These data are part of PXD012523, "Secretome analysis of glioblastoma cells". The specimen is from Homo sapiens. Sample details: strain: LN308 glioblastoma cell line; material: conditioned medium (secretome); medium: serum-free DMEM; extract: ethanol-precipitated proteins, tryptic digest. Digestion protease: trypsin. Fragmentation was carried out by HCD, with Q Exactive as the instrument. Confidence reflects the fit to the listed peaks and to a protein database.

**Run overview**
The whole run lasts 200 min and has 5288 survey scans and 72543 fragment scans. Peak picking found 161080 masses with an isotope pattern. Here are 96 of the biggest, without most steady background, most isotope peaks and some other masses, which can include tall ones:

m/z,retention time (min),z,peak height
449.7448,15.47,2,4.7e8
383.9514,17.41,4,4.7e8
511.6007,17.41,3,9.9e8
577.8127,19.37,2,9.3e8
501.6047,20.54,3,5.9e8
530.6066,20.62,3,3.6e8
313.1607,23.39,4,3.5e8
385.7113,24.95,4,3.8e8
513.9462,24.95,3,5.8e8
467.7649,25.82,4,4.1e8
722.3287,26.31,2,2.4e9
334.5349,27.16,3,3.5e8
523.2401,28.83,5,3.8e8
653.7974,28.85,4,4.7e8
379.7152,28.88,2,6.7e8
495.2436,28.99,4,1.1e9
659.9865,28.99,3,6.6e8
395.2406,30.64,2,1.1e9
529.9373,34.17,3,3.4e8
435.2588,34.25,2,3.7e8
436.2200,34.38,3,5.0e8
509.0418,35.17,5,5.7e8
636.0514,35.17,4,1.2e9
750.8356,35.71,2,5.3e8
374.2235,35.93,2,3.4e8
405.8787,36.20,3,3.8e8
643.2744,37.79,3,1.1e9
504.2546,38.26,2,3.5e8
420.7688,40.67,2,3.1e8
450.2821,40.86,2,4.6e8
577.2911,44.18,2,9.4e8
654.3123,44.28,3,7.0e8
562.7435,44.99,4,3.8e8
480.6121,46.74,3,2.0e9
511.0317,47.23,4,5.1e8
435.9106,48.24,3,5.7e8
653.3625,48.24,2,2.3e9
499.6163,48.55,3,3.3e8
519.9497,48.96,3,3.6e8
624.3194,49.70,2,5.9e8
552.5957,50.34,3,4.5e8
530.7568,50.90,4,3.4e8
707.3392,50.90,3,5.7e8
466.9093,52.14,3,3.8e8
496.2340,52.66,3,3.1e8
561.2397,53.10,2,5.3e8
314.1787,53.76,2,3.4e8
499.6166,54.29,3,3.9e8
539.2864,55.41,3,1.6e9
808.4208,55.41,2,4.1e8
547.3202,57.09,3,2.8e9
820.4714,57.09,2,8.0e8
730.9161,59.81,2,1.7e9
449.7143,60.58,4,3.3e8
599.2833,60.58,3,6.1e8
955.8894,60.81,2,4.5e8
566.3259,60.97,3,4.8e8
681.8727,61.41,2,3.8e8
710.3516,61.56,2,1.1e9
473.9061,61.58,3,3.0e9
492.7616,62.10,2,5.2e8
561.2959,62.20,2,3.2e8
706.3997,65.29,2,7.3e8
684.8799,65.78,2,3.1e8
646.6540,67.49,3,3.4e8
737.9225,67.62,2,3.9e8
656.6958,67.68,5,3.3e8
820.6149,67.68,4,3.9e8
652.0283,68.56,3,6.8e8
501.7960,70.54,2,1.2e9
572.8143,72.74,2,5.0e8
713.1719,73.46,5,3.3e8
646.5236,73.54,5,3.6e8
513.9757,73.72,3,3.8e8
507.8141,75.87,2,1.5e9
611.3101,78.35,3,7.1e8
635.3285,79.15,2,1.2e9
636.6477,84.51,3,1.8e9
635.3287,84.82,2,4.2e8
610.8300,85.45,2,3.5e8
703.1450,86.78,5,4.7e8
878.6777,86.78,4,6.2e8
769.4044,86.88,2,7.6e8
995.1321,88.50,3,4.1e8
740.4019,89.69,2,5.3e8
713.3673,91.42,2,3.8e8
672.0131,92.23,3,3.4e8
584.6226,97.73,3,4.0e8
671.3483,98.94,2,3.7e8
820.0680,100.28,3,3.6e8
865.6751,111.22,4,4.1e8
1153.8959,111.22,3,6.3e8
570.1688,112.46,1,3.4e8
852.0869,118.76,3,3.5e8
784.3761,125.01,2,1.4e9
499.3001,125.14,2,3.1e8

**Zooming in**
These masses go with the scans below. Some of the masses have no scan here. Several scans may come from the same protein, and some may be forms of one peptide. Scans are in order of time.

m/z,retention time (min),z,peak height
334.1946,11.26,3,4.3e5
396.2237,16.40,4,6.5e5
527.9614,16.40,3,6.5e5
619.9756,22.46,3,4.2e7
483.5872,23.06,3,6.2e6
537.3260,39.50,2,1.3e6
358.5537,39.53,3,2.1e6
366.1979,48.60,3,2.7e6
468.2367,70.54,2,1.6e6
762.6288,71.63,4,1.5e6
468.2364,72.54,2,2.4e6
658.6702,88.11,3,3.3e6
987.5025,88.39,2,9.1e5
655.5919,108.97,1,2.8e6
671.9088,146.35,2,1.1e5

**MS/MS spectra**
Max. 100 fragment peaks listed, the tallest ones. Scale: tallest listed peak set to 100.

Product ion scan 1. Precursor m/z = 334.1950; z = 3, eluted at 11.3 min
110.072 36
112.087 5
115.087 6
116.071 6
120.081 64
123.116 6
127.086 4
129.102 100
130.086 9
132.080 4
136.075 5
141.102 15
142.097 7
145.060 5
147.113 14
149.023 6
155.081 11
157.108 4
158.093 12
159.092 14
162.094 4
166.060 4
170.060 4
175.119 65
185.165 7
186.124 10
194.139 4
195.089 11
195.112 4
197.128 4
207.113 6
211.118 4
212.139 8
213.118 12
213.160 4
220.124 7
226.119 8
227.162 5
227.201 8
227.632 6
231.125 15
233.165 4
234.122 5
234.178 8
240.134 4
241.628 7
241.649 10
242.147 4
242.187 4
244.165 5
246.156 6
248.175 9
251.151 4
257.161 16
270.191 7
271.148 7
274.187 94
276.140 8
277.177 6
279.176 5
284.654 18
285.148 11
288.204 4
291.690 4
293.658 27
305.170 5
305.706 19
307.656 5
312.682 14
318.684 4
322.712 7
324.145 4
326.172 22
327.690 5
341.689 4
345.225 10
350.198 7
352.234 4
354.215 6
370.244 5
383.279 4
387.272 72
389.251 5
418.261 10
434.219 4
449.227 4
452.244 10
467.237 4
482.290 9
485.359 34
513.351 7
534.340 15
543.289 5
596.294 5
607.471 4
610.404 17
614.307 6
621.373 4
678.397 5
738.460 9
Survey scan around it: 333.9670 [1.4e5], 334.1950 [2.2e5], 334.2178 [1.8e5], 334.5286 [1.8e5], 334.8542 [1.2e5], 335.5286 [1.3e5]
Peak identities: [(274.187, "y2"), (387.272, "y3"), (175.119, "y1"), (120.081, "imm. F"), (110.072, "imm. H"), (257.161, "y2-NH3"), (534.340, "y4"), (158.093, "y1-NH3"), (186.124, "b2"), (614.307, "b6"), (596.294, "b6-H2O"), (307.656, "b6++"), (370.244, "y3-NH3"), (112.087, "imm. R-NH3"), (678.397, "y6"), (305.170, "b3-H2O"), (234.122, "b5++"), (162.094, "b3++"), (621.373, "y5"), (157.108, "y1-H2O"), (467.237, "b5"), (194.139, "y3++"), (449.227, "b5-H2O")]
Match: GKHGSFLVR 99%
Source protein: Tyrosine-protein phosphatase non-receptor type 11 (PTPN11, Q06124)

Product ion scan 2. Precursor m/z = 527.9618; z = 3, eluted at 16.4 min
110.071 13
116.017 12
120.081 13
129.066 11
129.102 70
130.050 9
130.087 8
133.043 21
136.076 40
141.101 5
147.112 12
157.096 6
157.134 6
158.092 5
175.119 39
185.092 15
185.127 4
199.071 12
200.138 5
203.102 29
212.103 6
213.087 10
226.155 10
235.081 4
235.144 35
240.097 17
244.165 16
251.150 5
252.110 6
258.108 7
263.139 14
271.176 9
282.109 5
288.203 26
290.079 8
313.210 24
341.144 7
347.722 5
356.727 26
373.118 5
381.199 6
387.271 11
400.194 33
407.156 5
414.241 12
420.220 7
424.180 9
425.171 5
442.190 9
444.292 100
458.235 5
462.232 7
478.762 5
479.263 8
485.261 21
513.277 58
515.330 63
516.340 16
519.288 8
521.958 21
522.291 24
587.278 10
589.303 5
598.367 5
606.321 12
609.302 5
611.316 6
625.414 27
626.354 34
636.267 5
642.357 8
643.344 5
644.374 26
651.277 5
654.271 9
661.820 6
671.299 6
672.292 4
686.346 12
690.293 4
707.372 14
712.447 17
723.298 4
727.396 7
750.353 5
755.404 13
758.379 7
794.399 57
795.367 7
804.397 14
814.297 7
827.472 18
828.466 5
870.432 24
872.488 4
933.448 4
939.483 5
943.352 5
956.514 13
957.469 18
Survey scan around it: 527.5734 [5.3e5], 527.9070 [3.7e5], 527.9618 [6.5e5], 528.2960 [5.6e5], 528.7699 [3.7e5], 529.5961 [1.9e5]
Peak identities: [(129.102, "y1-H2O"), (513.277, "b5"), (400.194, "b4"), (625.414, "y5"), (356.727, "y6++"), (870.432, "b8"), (313.210, "y5++"), (522.291, "prec-NH3+++"), (521.958, "prec-H2O+++"), (827.472, "y7"), (957.469, "b9"), (712.447, "y6"), (244.165, "y2"), (956.514, "y8"), (755.404, "b7"), (414.241, "y7++"), (147.112, "y1"), (226.155, "y2-H2O"), (130.087, "y1-NH3"), (347.722, "y6-H2O++"), (478.762, "y8++"), (939.483, "y8-NH3")]
Match: RAGDLLEDSPKRPK 99%
Source protein: Hepatoma-derived growth factor (HDGF, P51858)
Likely also present: VYSTSVTGSR, 2+, precursor 528.77. Ions: y1 175.119, b2 263.139, y4 420.220, y5 519.288, y6 606.321, y7 707.372, y8 794.399

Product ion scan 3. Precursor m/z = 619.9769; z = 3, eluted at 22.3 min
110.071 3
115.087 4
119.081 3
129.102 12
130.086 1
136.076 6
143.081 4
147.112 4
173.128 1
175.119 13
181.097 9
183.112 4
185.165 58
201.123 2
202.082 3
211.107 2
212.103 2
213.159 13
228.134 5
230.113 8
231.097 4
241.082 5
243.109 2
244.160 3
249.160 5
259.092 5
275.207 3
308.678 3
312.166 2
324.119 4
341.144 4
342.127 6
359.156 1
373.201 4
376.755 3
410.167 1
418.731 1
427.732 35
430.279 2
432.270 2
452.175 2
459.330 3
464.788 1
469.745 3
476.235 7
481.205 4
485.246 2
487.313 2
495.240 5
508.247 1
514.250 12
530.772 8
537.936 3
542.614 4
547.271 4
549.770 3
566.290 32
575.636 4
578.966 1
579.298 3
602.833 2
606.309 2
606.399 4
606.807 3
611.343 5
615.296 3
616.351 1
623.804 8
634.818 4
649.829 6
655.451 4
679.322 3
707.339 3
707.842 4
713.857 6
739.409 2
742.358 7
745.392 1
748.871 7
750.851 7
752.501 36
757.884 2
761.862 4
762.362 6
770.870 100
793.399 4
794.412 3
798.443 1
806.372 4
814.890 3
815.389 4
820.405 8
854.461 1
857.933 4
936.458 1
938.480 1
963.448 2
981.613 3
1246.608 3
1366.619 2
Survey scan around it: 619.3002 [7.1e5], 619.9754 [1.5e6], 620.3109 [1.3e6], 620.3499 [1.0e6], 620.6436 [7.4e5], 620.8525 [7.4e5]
Peak identities: [(770.870, "b15++"), (175.119, "y1"), (748.871, "y14-H2O++"), (762.362, "b15-NH3++"), (115.087, "a2"), (761.862, "b15-H2O++"), (857.933, "y16++"), (793.399, "y15++"), (143.081, "b2"), (110.071, "imm. H"), (739.409, "y7"), (430.279, "y4"), (757.884, "y14++"), (418.731, "y8++")]
Match: AAEAC(+57.02)ARPHGPPPDLAAR via the M+1 peak 35%
Source protein: UDP-N-acetylhexosamine pyrophosphorylase-like protein 1 (UAP1L1, Q3KQV9), if the peptide is right

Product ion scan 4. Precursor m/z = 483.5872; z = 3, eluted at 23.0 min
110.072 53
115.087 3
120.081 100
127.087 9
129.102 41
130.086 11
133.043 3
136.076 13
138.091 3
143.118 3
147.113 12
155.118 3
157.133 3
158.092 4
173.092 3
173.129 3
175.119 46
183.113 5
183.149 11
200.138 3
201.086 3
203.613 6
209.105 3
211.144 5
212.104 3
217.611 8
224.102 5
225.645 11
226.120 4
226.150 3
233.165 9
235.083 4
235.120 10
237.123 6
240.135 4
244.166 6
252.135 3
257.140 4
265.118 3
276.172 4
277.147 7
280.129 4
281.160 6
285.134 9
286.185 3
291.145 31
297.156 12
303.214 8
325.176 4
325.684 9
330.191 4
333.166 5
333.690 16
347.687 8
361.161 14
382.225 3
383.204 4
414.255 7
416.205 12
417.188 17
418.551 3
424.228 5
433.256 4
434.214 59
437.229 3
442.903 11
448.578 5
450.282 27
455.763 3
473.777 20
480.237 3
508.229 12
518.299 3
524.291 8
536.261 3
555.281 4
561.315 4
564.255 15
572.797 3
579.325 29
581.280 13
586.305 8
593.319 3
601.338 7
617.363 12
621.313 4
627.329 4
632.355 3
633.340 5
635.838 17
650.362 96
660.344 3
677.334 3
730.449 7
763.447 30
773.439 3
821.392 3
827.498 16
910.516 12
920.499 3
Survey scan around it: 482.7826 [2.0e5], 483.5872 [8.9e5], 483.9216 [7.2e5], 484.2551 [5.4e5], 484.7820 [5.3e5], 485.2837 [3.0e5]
Peak identities: [(120.081, "imm. F"), (650.362, "y5"), (110.072, "imm. H"), (129.102, "y1-H2O"), (450.282, "b4"), (147.113, "y1"), (225.645, "b4++"), (130.086, "y1-NH3"), (325.684, "y5++"), (303.214, "y2"), (633.340, "y5-NH3"), (433.256, "b4-NH3"), (632.355, "y5-H2O"), (286.185, "y2-NH3")]
Match: KLAHAMM(+15.99)EAFRK 40%; or KLAHAM(+15.99)MEAFRK 35%; or KLAHAM(+15.99)MAEFRK 15%
Source protein: PTB-containing, cubilin and LRP1-interacting protein (PID1, Q7Z2X4), if the peptide is right

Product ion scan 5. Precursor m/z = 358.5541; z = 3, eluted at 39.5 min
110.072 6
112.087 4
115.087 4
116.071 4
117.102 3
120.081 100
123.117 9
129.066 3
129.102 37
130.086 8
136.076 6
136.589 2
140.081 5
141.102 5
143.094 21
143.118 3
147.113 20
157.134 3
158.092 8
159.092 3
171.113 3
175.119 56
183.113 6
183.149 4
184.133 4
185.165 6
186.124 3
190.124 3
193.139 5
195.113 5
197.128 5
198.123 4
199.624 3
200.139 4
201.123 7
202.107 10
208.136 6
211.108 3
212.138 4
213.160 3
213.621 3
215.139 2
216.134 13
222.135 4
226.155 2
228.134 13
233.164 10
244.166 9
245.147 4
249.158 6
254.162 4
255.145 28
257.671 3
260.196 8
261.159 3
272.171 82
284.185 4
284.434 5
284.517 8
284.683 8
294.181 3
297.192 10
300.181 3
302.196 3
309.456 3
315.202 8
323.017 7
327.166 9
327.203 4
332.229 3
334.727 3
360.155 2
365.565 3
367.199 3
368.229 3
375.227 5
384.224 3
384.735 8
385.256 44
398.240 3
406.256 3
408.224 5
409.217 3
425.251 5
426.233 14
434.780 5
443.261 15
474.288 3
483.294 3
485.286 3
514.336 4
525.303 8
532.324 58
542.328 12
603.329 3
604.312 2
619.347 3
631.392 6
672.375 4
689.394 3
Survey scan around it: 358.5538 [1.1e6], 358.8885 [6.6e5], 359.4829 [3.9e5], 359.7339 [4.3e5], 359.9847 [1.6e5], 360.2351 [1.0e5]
Peak identities: [(120.081, "imm. F"), (272.171, "y2"), (532.324, "y4"), (175.119, "y1"), (385.256, "y3"), (255.145, "y2-NH3"), (443.261, "b4"), (426.233, "b4-NH3"), (216.134, "b2"), (228.134, "int VQ"), (542.328, "b5"), (297.192, "b3-H2O"), (233.164, "int FL-CO"), (315.202, "b3"), (525.303, "b5-NH3"), (158.092, "y1-NH3"), (631.392, "y5"), (425.251, "b4-H2O"), (254.162, "y2-H2O"), (112.087, "imm. R-NH3"), (327.203, "int VQV"), (200.139, "int VQ-CO"), (514.336, "a5"), (198.123, "b2-H2O"), (222.135, "b4++"), (672.375, "b6-NH3"), (689.394, "b6"), (213.621, "b4-NH3++"), (368.229, "y3-NH3"), (261.159, "int FL"), (136.589, "y2++")]
Match: SKVQVFLPR 99%
Source protein: Serpin B8 (SERPINB8, P50452)

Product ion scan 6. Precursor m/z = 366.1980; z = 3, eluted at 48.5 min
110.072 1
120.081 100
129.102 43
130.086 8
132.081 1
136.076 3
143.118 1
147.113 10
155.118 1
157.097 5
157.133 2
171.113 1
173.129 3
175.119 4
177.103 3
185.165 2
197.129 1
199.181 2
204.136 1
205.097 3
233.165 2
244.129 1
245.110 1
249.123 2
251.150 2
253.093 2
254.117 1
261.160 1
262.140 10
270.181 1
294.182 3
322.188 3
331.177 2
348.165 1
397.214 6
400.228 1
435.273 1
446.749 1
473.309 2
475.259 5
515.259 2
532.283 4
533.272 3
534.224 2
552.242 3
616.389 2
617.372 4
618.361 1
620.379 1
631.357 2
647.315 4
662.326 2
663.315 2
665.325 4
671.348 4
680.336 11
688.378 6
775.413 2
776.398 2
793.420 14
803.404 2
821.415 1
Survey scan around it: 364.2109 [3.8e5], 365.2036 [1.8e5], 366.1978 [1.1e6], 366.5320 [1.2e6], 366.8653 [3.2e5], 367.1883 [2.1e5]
Peak identities: [(120.081, "imm. F"), (129.102, "y1-H2O"), (793.420, "y6"), (680.336, "y5"), (147.113, "y1"), (262.140, "y2"), (130.086, "y1-NH3"), (397.214, "y6++"), (157.097, "int GV"), (475.259, "y8++"), (205.097, "b2"), (177.103, "a2"), (533.272, "y4"), (515.259, "y4-H2O"), (233.165, "int LF-CO"), (776.398, "y6-NH3"), (662.326, "y5-H2O"), (775.413, "y6-H2O"), (663.315, "y5-NH3"), (446.749, "y7++"), (245.110, "y2-NH3"), (270.181, "int GVL"), (261.160, "int LF"), (244.129, "y2-H2O")]
Match: FGVLFRDDK 99%
Source protein: Costars family protein ABRACL (ABRACL, Q9P1F3)

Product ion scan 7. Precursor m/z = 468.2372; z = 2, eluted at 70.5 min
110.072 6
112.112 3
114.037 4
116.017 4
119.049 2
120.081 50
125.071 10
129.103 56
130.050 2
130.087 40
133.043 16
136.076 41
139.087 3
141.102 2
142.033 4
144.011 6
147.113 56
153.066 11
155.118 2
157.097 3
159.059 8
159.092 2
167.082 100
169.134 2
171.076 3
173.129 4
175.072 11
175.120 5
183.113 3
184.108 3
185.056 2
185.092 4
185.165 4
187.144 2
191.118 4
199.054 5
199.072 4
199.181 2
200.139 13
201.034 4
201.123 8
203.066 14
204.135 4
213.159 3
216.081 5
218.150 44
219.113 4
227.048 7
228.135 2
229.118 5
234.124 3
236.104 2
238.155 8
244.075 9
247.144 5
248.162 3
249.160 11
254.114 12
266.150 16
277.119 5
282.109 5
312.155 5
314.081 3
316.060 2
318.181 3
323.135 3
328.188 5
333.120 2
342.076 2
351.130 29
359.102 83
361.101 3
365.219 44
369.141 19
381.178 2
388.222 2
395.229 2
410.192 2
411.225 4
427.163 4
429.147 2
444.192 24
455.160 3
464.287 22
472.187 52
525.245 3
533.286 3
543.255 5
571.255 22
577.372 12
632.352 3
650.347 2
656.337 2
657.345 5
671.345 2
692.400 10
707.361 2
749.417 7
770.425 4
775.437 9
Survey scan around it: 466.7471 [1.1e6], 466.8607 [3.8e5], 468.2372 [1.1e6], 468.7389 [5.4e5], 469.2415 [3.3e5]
Peak identities: [(359.102, "b3"), (129.103, "y1-H2O"), (147.113, "y1"), (472.187, "b4"), (120.081, "imm. F"), (365.219, "y3"), (218.150, "y2"), (130.087, "y1-NH3"), (444.192, "a4"), (464.287, "y4"), (571.255, "b5"), (133.043, "imm. C(cam)"), (200.139, "y2-H2O"), (577.372, "y5"), (692.400, "y6"), (244.075, "b2"), (201.123, "y2-NH3"), (159.059, "a1"), (749.417, "y7"), (216.081, "a2"), (328.188, "int DLV"), (247.144, "int VF"), (229.118, "int DL"), (185.165, "int LV-CO"), (191.118, "int FA-CO"), (219.113, "int FA"), (213.159, "int LV"), (318.181, "int VFA")]
Match: (+26.02)-C(+57.02)GDLVFAK 80%
Source protein: Hepatoma-derived growth factor (HDGF, P51858), if the peptide is right

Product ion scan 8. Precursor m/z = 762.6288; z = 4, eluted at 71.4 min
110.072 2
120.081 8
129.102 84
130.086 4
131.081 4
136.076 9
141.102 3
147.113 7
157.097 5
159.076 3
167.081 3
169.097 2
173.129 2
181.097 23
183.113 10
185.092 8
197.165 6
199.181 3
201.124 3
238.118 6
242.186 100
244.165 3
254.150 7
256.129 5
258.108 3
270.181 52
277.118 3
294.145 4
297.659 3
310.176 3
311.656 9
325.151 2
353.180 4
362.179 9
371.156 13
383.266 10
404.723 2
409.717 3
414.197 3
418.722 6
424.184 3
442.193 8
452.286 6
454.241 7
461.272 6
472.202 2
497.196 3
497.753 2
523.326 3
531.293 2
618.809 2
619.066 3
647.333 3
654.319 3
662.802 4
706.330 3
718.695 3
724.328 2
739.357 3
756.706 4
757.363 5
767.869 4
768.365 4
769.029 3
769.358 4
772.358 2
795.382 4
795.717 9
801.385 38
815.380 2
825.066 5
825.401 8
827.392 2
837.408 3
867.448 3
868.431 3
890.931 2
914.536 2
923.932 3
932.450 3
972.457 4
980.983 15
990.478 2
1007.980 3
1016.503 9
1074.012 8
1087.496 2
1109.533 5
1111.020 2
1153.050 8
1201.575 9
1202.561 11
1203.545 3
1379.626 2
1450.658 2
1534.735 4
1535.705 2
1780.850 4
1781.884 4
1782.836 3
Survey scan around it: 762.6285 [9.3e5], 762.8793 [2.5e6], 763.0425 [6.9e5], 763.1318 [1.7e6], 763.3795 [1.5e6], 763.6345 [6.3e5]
Peak identities: -
Match: not identified

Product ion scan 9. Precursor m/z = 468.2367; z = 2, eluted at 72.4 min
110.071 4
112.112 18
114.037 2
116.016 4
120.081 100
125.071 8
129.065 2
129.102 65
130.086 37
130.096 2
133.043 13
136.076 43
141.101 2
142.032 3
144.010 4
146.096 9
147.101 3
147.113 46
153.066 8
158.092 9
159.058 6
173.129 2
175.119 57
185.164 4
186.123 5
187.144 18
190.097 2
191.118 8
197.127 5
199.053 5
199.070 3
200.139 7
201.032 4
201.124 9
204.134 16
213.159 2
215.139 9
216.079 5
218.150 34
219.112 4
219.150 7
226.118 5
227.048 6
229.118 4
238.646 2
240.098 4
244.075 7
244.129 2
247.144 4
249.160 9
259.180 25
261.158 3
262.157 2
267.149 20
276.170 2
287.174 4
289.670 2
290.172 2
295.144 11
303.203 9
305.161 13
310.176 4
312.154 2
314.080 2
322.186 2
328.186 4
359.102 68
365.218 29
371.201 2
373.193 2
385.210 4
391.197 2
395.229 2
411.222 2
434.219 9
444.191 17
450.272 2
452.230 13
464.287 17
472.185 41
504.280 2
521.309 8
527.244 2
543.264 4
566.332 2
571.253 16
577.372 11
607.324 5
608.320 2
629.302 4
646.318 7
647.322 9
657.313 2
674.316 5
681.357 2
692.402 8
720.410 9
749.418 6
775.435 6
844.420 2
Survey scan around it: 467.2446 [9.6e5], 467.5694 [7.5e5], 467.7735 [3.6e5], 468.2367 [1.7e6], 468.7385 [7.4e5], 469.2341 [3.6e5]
Peak identities: [(120.081, "imm. F"), (359.102, "b3"), (129.102, "y1-H2O"), (147.113, "y1"), (472.185, "b4"), (130.086, "y1-NH3"), (218.150, "y2"), (365.218, "y3"), (464.287, "y4"), (444.191, "a4"), (571.253, "b5"), (133.043, "imm. C(cam)"), (577.372, "y5"), (201.124, "y2-NH3"), (692.402, "y6"), (191.118, "int FA-CO"), (244.075, "b2"), (200.139, "y2-H2O"), (219.150, "int VF-CO"), (749.418, "y7"), (159.058, "a1"), (216.079, "a2"), (219.112, "int FA"), (229.118, "int DL"), (185.164, "int LV-CO"), (247.144, "int VF"), (328.186, "int DLV"), (385.210, "int GDLV"), (213.159, "int LV")]
Match: (+26.02)-C(+57.02)GDLVFAK 90%
Source protein: Hepatoma-derived growth factor (HDGF, P51858)

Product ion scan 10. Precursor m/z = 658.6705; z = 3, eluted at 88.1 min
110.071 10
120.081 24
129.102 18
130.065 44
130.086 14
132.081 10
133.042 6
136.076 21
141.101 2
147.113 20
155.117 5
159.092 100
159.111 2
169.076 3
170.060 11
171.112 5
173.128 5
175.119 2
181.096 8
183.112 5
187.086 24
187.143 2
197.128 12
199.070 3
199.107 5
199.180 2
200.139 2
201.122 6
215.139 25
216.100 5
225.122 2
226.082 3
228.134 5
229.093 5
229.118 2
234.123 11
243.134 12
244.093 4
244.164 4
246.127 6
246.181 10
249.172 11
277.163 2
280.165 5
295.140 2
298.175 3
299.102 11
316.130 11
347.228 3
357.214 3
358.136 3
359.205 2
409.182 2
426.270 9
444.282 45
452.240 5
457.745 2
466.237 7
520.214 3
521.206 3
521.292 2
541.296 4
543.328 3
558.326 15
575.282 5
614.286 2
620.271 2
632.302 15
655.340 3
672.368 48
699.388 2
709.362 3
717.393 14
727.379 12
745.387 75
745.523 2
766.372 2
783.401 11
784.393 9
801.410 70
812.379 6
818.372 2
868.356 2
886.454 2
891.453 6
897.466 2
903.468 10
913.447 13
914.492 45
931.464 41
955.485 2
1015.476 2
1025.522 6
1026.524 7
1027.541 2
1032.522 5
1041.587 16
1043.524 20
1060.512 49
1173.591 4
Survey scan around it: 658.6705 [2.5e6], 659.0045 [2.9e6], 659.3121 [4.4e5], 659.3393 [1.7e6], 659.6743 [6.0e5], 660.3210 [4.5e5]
Peak identities: [(159.092, "imm. W"), (745.387, "b7"), (801.410, "y7"), (1060.512, "b9"), (672.368, "y6"), (914.492, "y8"), (444.282, "y4"), (931.464, "b8"), (215.139, "int EI-CO"), (120.081, "imm. F"), (1043.524, "y9"), (147.113, "y1"), (129.102, "y1-H2O"), (558.326, "y5"), (632.302, "b6"), (130.086, "y1-NH3"), (717.393, "a7"), (913.447, "b8-H2O"), (243.134, "int EI"), (727.379, "b7-H2O"), (783.401, "y7-H2O"), (316.130, "int WE"), (246.181, "y2"), (903.468, "a8"), (784.393, "y7-NH3"), (426.270, "y4-H2O"), (181.096, "int PT-H2O"), (466.237, "b8++"), (1026.524, "y9-H2O isotope"), (1025.522, "y9-H2O"), (201.122, "int TV"), (575.282, "b5"), (173.128, "int TV-CO"), (199.107, "int PT"), (171.112, "int GL"), (280.165, "int PTV-H2O"), (155.117, "b1"), (229.093, "int NN"), (183.112, "int TV-H2O"), (1173.591, "b10"), (541.296, "y5-NH3"), (244.093, "int EN"), (298.175, "int PTV"), (226.082, "int EN-H2O"), (347.228, "y3"), (358.136, "int ENN"), (655.340, "y6-NH3"), (225.122, "int EI-H2O"), (359.205, "b3"), (457.745, "y8++"), (897.466, "y8-NH3"), (614.286, "b6-H2O")]
Match: (+26.02)-KGFSEGLWEIENNPTVK 75%
Source protein: Hepatoma-derived growth factor (HDGF, P51858), if the peptide is right

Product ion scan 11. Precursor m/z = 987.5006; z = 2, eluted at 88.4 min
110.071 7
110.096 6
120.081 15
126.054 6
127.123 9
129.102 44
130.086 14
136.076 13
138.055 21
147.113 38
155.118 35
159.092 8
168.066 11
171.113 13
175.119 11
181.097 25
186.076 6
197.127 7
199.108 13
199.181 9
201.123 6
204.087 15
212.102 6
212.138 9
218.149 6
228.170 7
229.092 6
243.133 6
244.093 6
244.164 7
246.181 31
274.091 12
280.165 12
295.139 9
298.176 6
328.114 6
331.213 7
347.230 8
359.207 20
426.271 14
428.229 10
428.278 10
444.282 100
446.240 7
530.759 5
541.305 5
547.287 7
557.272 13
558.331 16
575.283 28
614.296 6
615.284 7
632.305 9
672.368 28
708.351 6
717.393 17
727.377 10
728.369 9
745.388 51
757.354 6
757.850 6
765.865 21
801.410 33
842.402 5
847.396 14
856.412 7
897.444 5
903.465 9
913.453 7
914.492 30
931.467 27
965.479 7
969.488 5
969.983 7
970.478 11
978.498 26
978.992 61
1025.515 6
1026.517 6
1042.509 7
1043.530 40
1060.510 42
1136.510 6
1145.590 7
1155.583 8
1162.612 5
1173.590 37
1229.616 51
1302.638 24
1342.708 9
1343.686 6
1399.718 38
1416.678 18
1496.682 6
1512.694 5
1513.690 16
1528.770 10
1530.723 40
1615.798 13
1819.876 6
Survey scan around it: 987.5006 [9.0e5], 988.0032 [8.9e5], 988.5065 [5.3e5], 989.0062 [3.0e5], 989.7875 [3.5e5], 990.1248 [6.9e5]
Peak identities: [(444.282, "y4"), (978.992, "prec-NH3++"), (1229.616, "y10"), (745.388, "b7"), (129.102, "y1-H2O"), (1060.510, "b9"), (1043.530, "y9"), (1530.723, "b13"), (147.113, "y1"), (1399.718, "y12"), (1173.590, "b10"), (155.118, "b1"), (801.410, "y7"), (246.181, "y2"), (914.492, "y8"), (672.368, "y6"), (575.283, "b5"), (931.467, "b8"), (978.498, "prec-H2O++"), (181.097, "int PT-H2O"), (1302.638, "b11"), (765.865, "b13++"), (359.207, "b3"), (1416.678, "b12"), (717.393, "a7"), (1513.690, "b13-NH3"), (120.081, "imm. F"), (130.086, "y1-NH3"), (426.271, "y4-H2O"), (1615.798, "y14"), (557.272, "b5-H2O"), (171.113, "int GL"), (199.108, "int PT"), (280.165, "int PTV-H2O"), (727.377, "b7-H2O"), (428.229, "b4-H2O"), (1528.770, "y13"), (632.305, "b6"), (127.123, "a1"), (1342.708, "y11"), (212.138, "b2"), (1155.583, "b10-H2O"), (347.230, "y3"), (159.092, "imm. W"), (913.453, "b8-H2O"), (446.240, "b4"), (331.213, "a3"), (547.287, "a5"), (228.170, "y2-H2O"), (1042.509, "b9-H2O"), (1026.517, "y9-NH3"), (229.092, "int NN"), (757.850, "b13-NH3++ isotope"), (298.176, "int PTV"), (212.102, "int NP"), (1819.876, "y16"), (614.296, "b6-H2O"), (244.093, "int EN"), (757.354, "b13-NH3++"), (201.123, "int TV"), (243.133, "int EI"), (530.759, "b9++")]
Match: (+26.02)-KGFSEGLWEIENNPTVK 90%
Source protein: Hepatoma-derived growth factor (HDGF, P51858)

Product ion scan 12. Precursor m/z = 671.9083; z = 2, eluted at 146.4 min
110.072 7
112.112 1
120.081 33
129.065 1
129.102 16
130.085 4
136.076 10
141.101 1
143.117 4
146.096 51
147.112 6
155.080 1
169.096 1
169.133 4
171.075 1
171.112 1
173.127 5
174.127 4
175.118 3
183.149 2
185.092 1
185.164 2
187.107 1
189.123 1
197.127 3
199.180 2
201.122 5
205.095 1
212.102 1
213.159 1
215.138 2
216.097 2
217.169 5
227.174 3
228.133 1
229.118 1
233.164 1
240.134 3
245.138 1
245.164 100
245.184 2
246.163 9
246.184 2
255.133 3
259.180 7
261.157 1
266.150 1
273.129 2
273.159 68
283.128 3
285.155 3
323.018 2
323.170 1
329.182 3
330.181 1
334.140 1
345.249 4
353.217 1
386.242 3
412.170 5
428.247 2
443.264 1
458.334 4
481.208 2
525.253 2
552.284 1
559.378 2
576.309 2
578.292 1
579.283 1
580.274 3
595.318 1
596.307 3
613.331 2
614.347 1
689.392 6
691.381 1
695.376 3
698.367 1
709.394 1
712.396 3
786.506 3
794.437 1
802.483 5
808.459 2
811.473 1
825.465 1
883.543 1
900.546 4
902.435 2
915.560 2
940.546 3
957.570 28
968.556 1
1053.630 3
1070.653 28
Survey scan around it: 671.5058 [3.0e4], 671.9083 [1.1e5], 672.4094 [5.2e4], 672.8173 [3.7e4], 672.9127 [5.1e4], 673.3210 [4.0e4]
Peak identities: [(245.164, "a2"), (273.159, "b2"), (120.081, "imm. F"), (957.570, "y9"), (1070.653, "y10"), (129.102, "y1-H2O"), (147.112, "y1"), (900.546, "y8"), (345.249, "y3"), (130.085, "y1-NH3"), (458.334, "y4"), (143.117, "int IG-CO"), (786.506, "y7"), (285.155, "int IGN"), (940.546, "y9-NH3"), (1053.630, "y10-NH3"), (197.127, "int TL-H2O"), (386.242, "b3"), (329.182, "int LNT"), (428.247, "int NTLV"), (215.138, "int TL"), (559.378, "y5"), (185.164, "int LV-CO"), (216.097, "int NT"), (171.112, "int IG"), (228.133, "int NL"), (443.264, "b4"), (213.159, "int LV"), (233.164, "int FI-CO"), (261.157, "int FI")]
Match: (+26.02)-VFIGNLNTLVVK 80%
Source protein: Heterogeneous nuclear ribonucleoproteins C1/C2 (HNRNPC, P07910) (or a close relative), if the peptide is right

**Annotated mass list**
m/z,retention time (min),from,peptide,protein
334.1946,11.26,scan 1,GKHGSFLVR,PTPN11
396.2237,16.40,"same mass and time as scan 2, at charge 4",RAGDLLEDSPKRPK,HDGF
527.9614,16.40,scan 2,RAGDLLEDSPKRPK,HDGF
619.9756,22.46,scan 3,AAEAC(+57.02)ARPHGPPPDLAAR via the M+1 peak (only a guess),"UAP1L1, if the peptide is right"
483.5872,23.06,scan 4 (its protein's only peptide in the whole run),KLAHAMM(+15.99)EAFRK (only a guess),"PID1, if the peptide is right (rests on one peptide)"
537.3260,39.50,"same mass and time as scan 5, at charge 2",SKVQVFLPR,SERPINB8
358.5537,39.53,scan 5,SKVQVFLPR,SERPINB8
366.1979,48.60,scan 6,FGVLFRDDK,ABRACL
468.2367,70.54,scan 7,(+26.02)-C(+57.02)GDLVFAK (uncertain),"HDGF, if the peptide is right"
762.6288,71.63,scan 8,unknown,-
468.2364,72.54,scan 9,(+26.02)-C(+57.02)GDLVFAK,HDGF
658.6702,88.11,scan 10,(+26.02)-KGFSEGLWEIENNPTVK (uncertain),"HDGF, if the peptide is right"
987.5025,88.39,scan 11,(+26.02)-KGFSEGLWEIENNPTVK,HDGF
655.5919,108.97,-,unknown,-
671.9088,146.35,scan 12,(+26.02)-VFIGNLNTLVVK (uncertain),"HNRNPC (or a close relative), if the peptide is right"

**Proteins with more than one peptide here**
- Scans 2, 9 and 11: 3 peptides of Hepatoma-derived growth factor (HDGF, P51858). These scans cover residues 12-19, 80-96 and 157-170 of its 240 residues. Scans 7 and 10 may belong here too.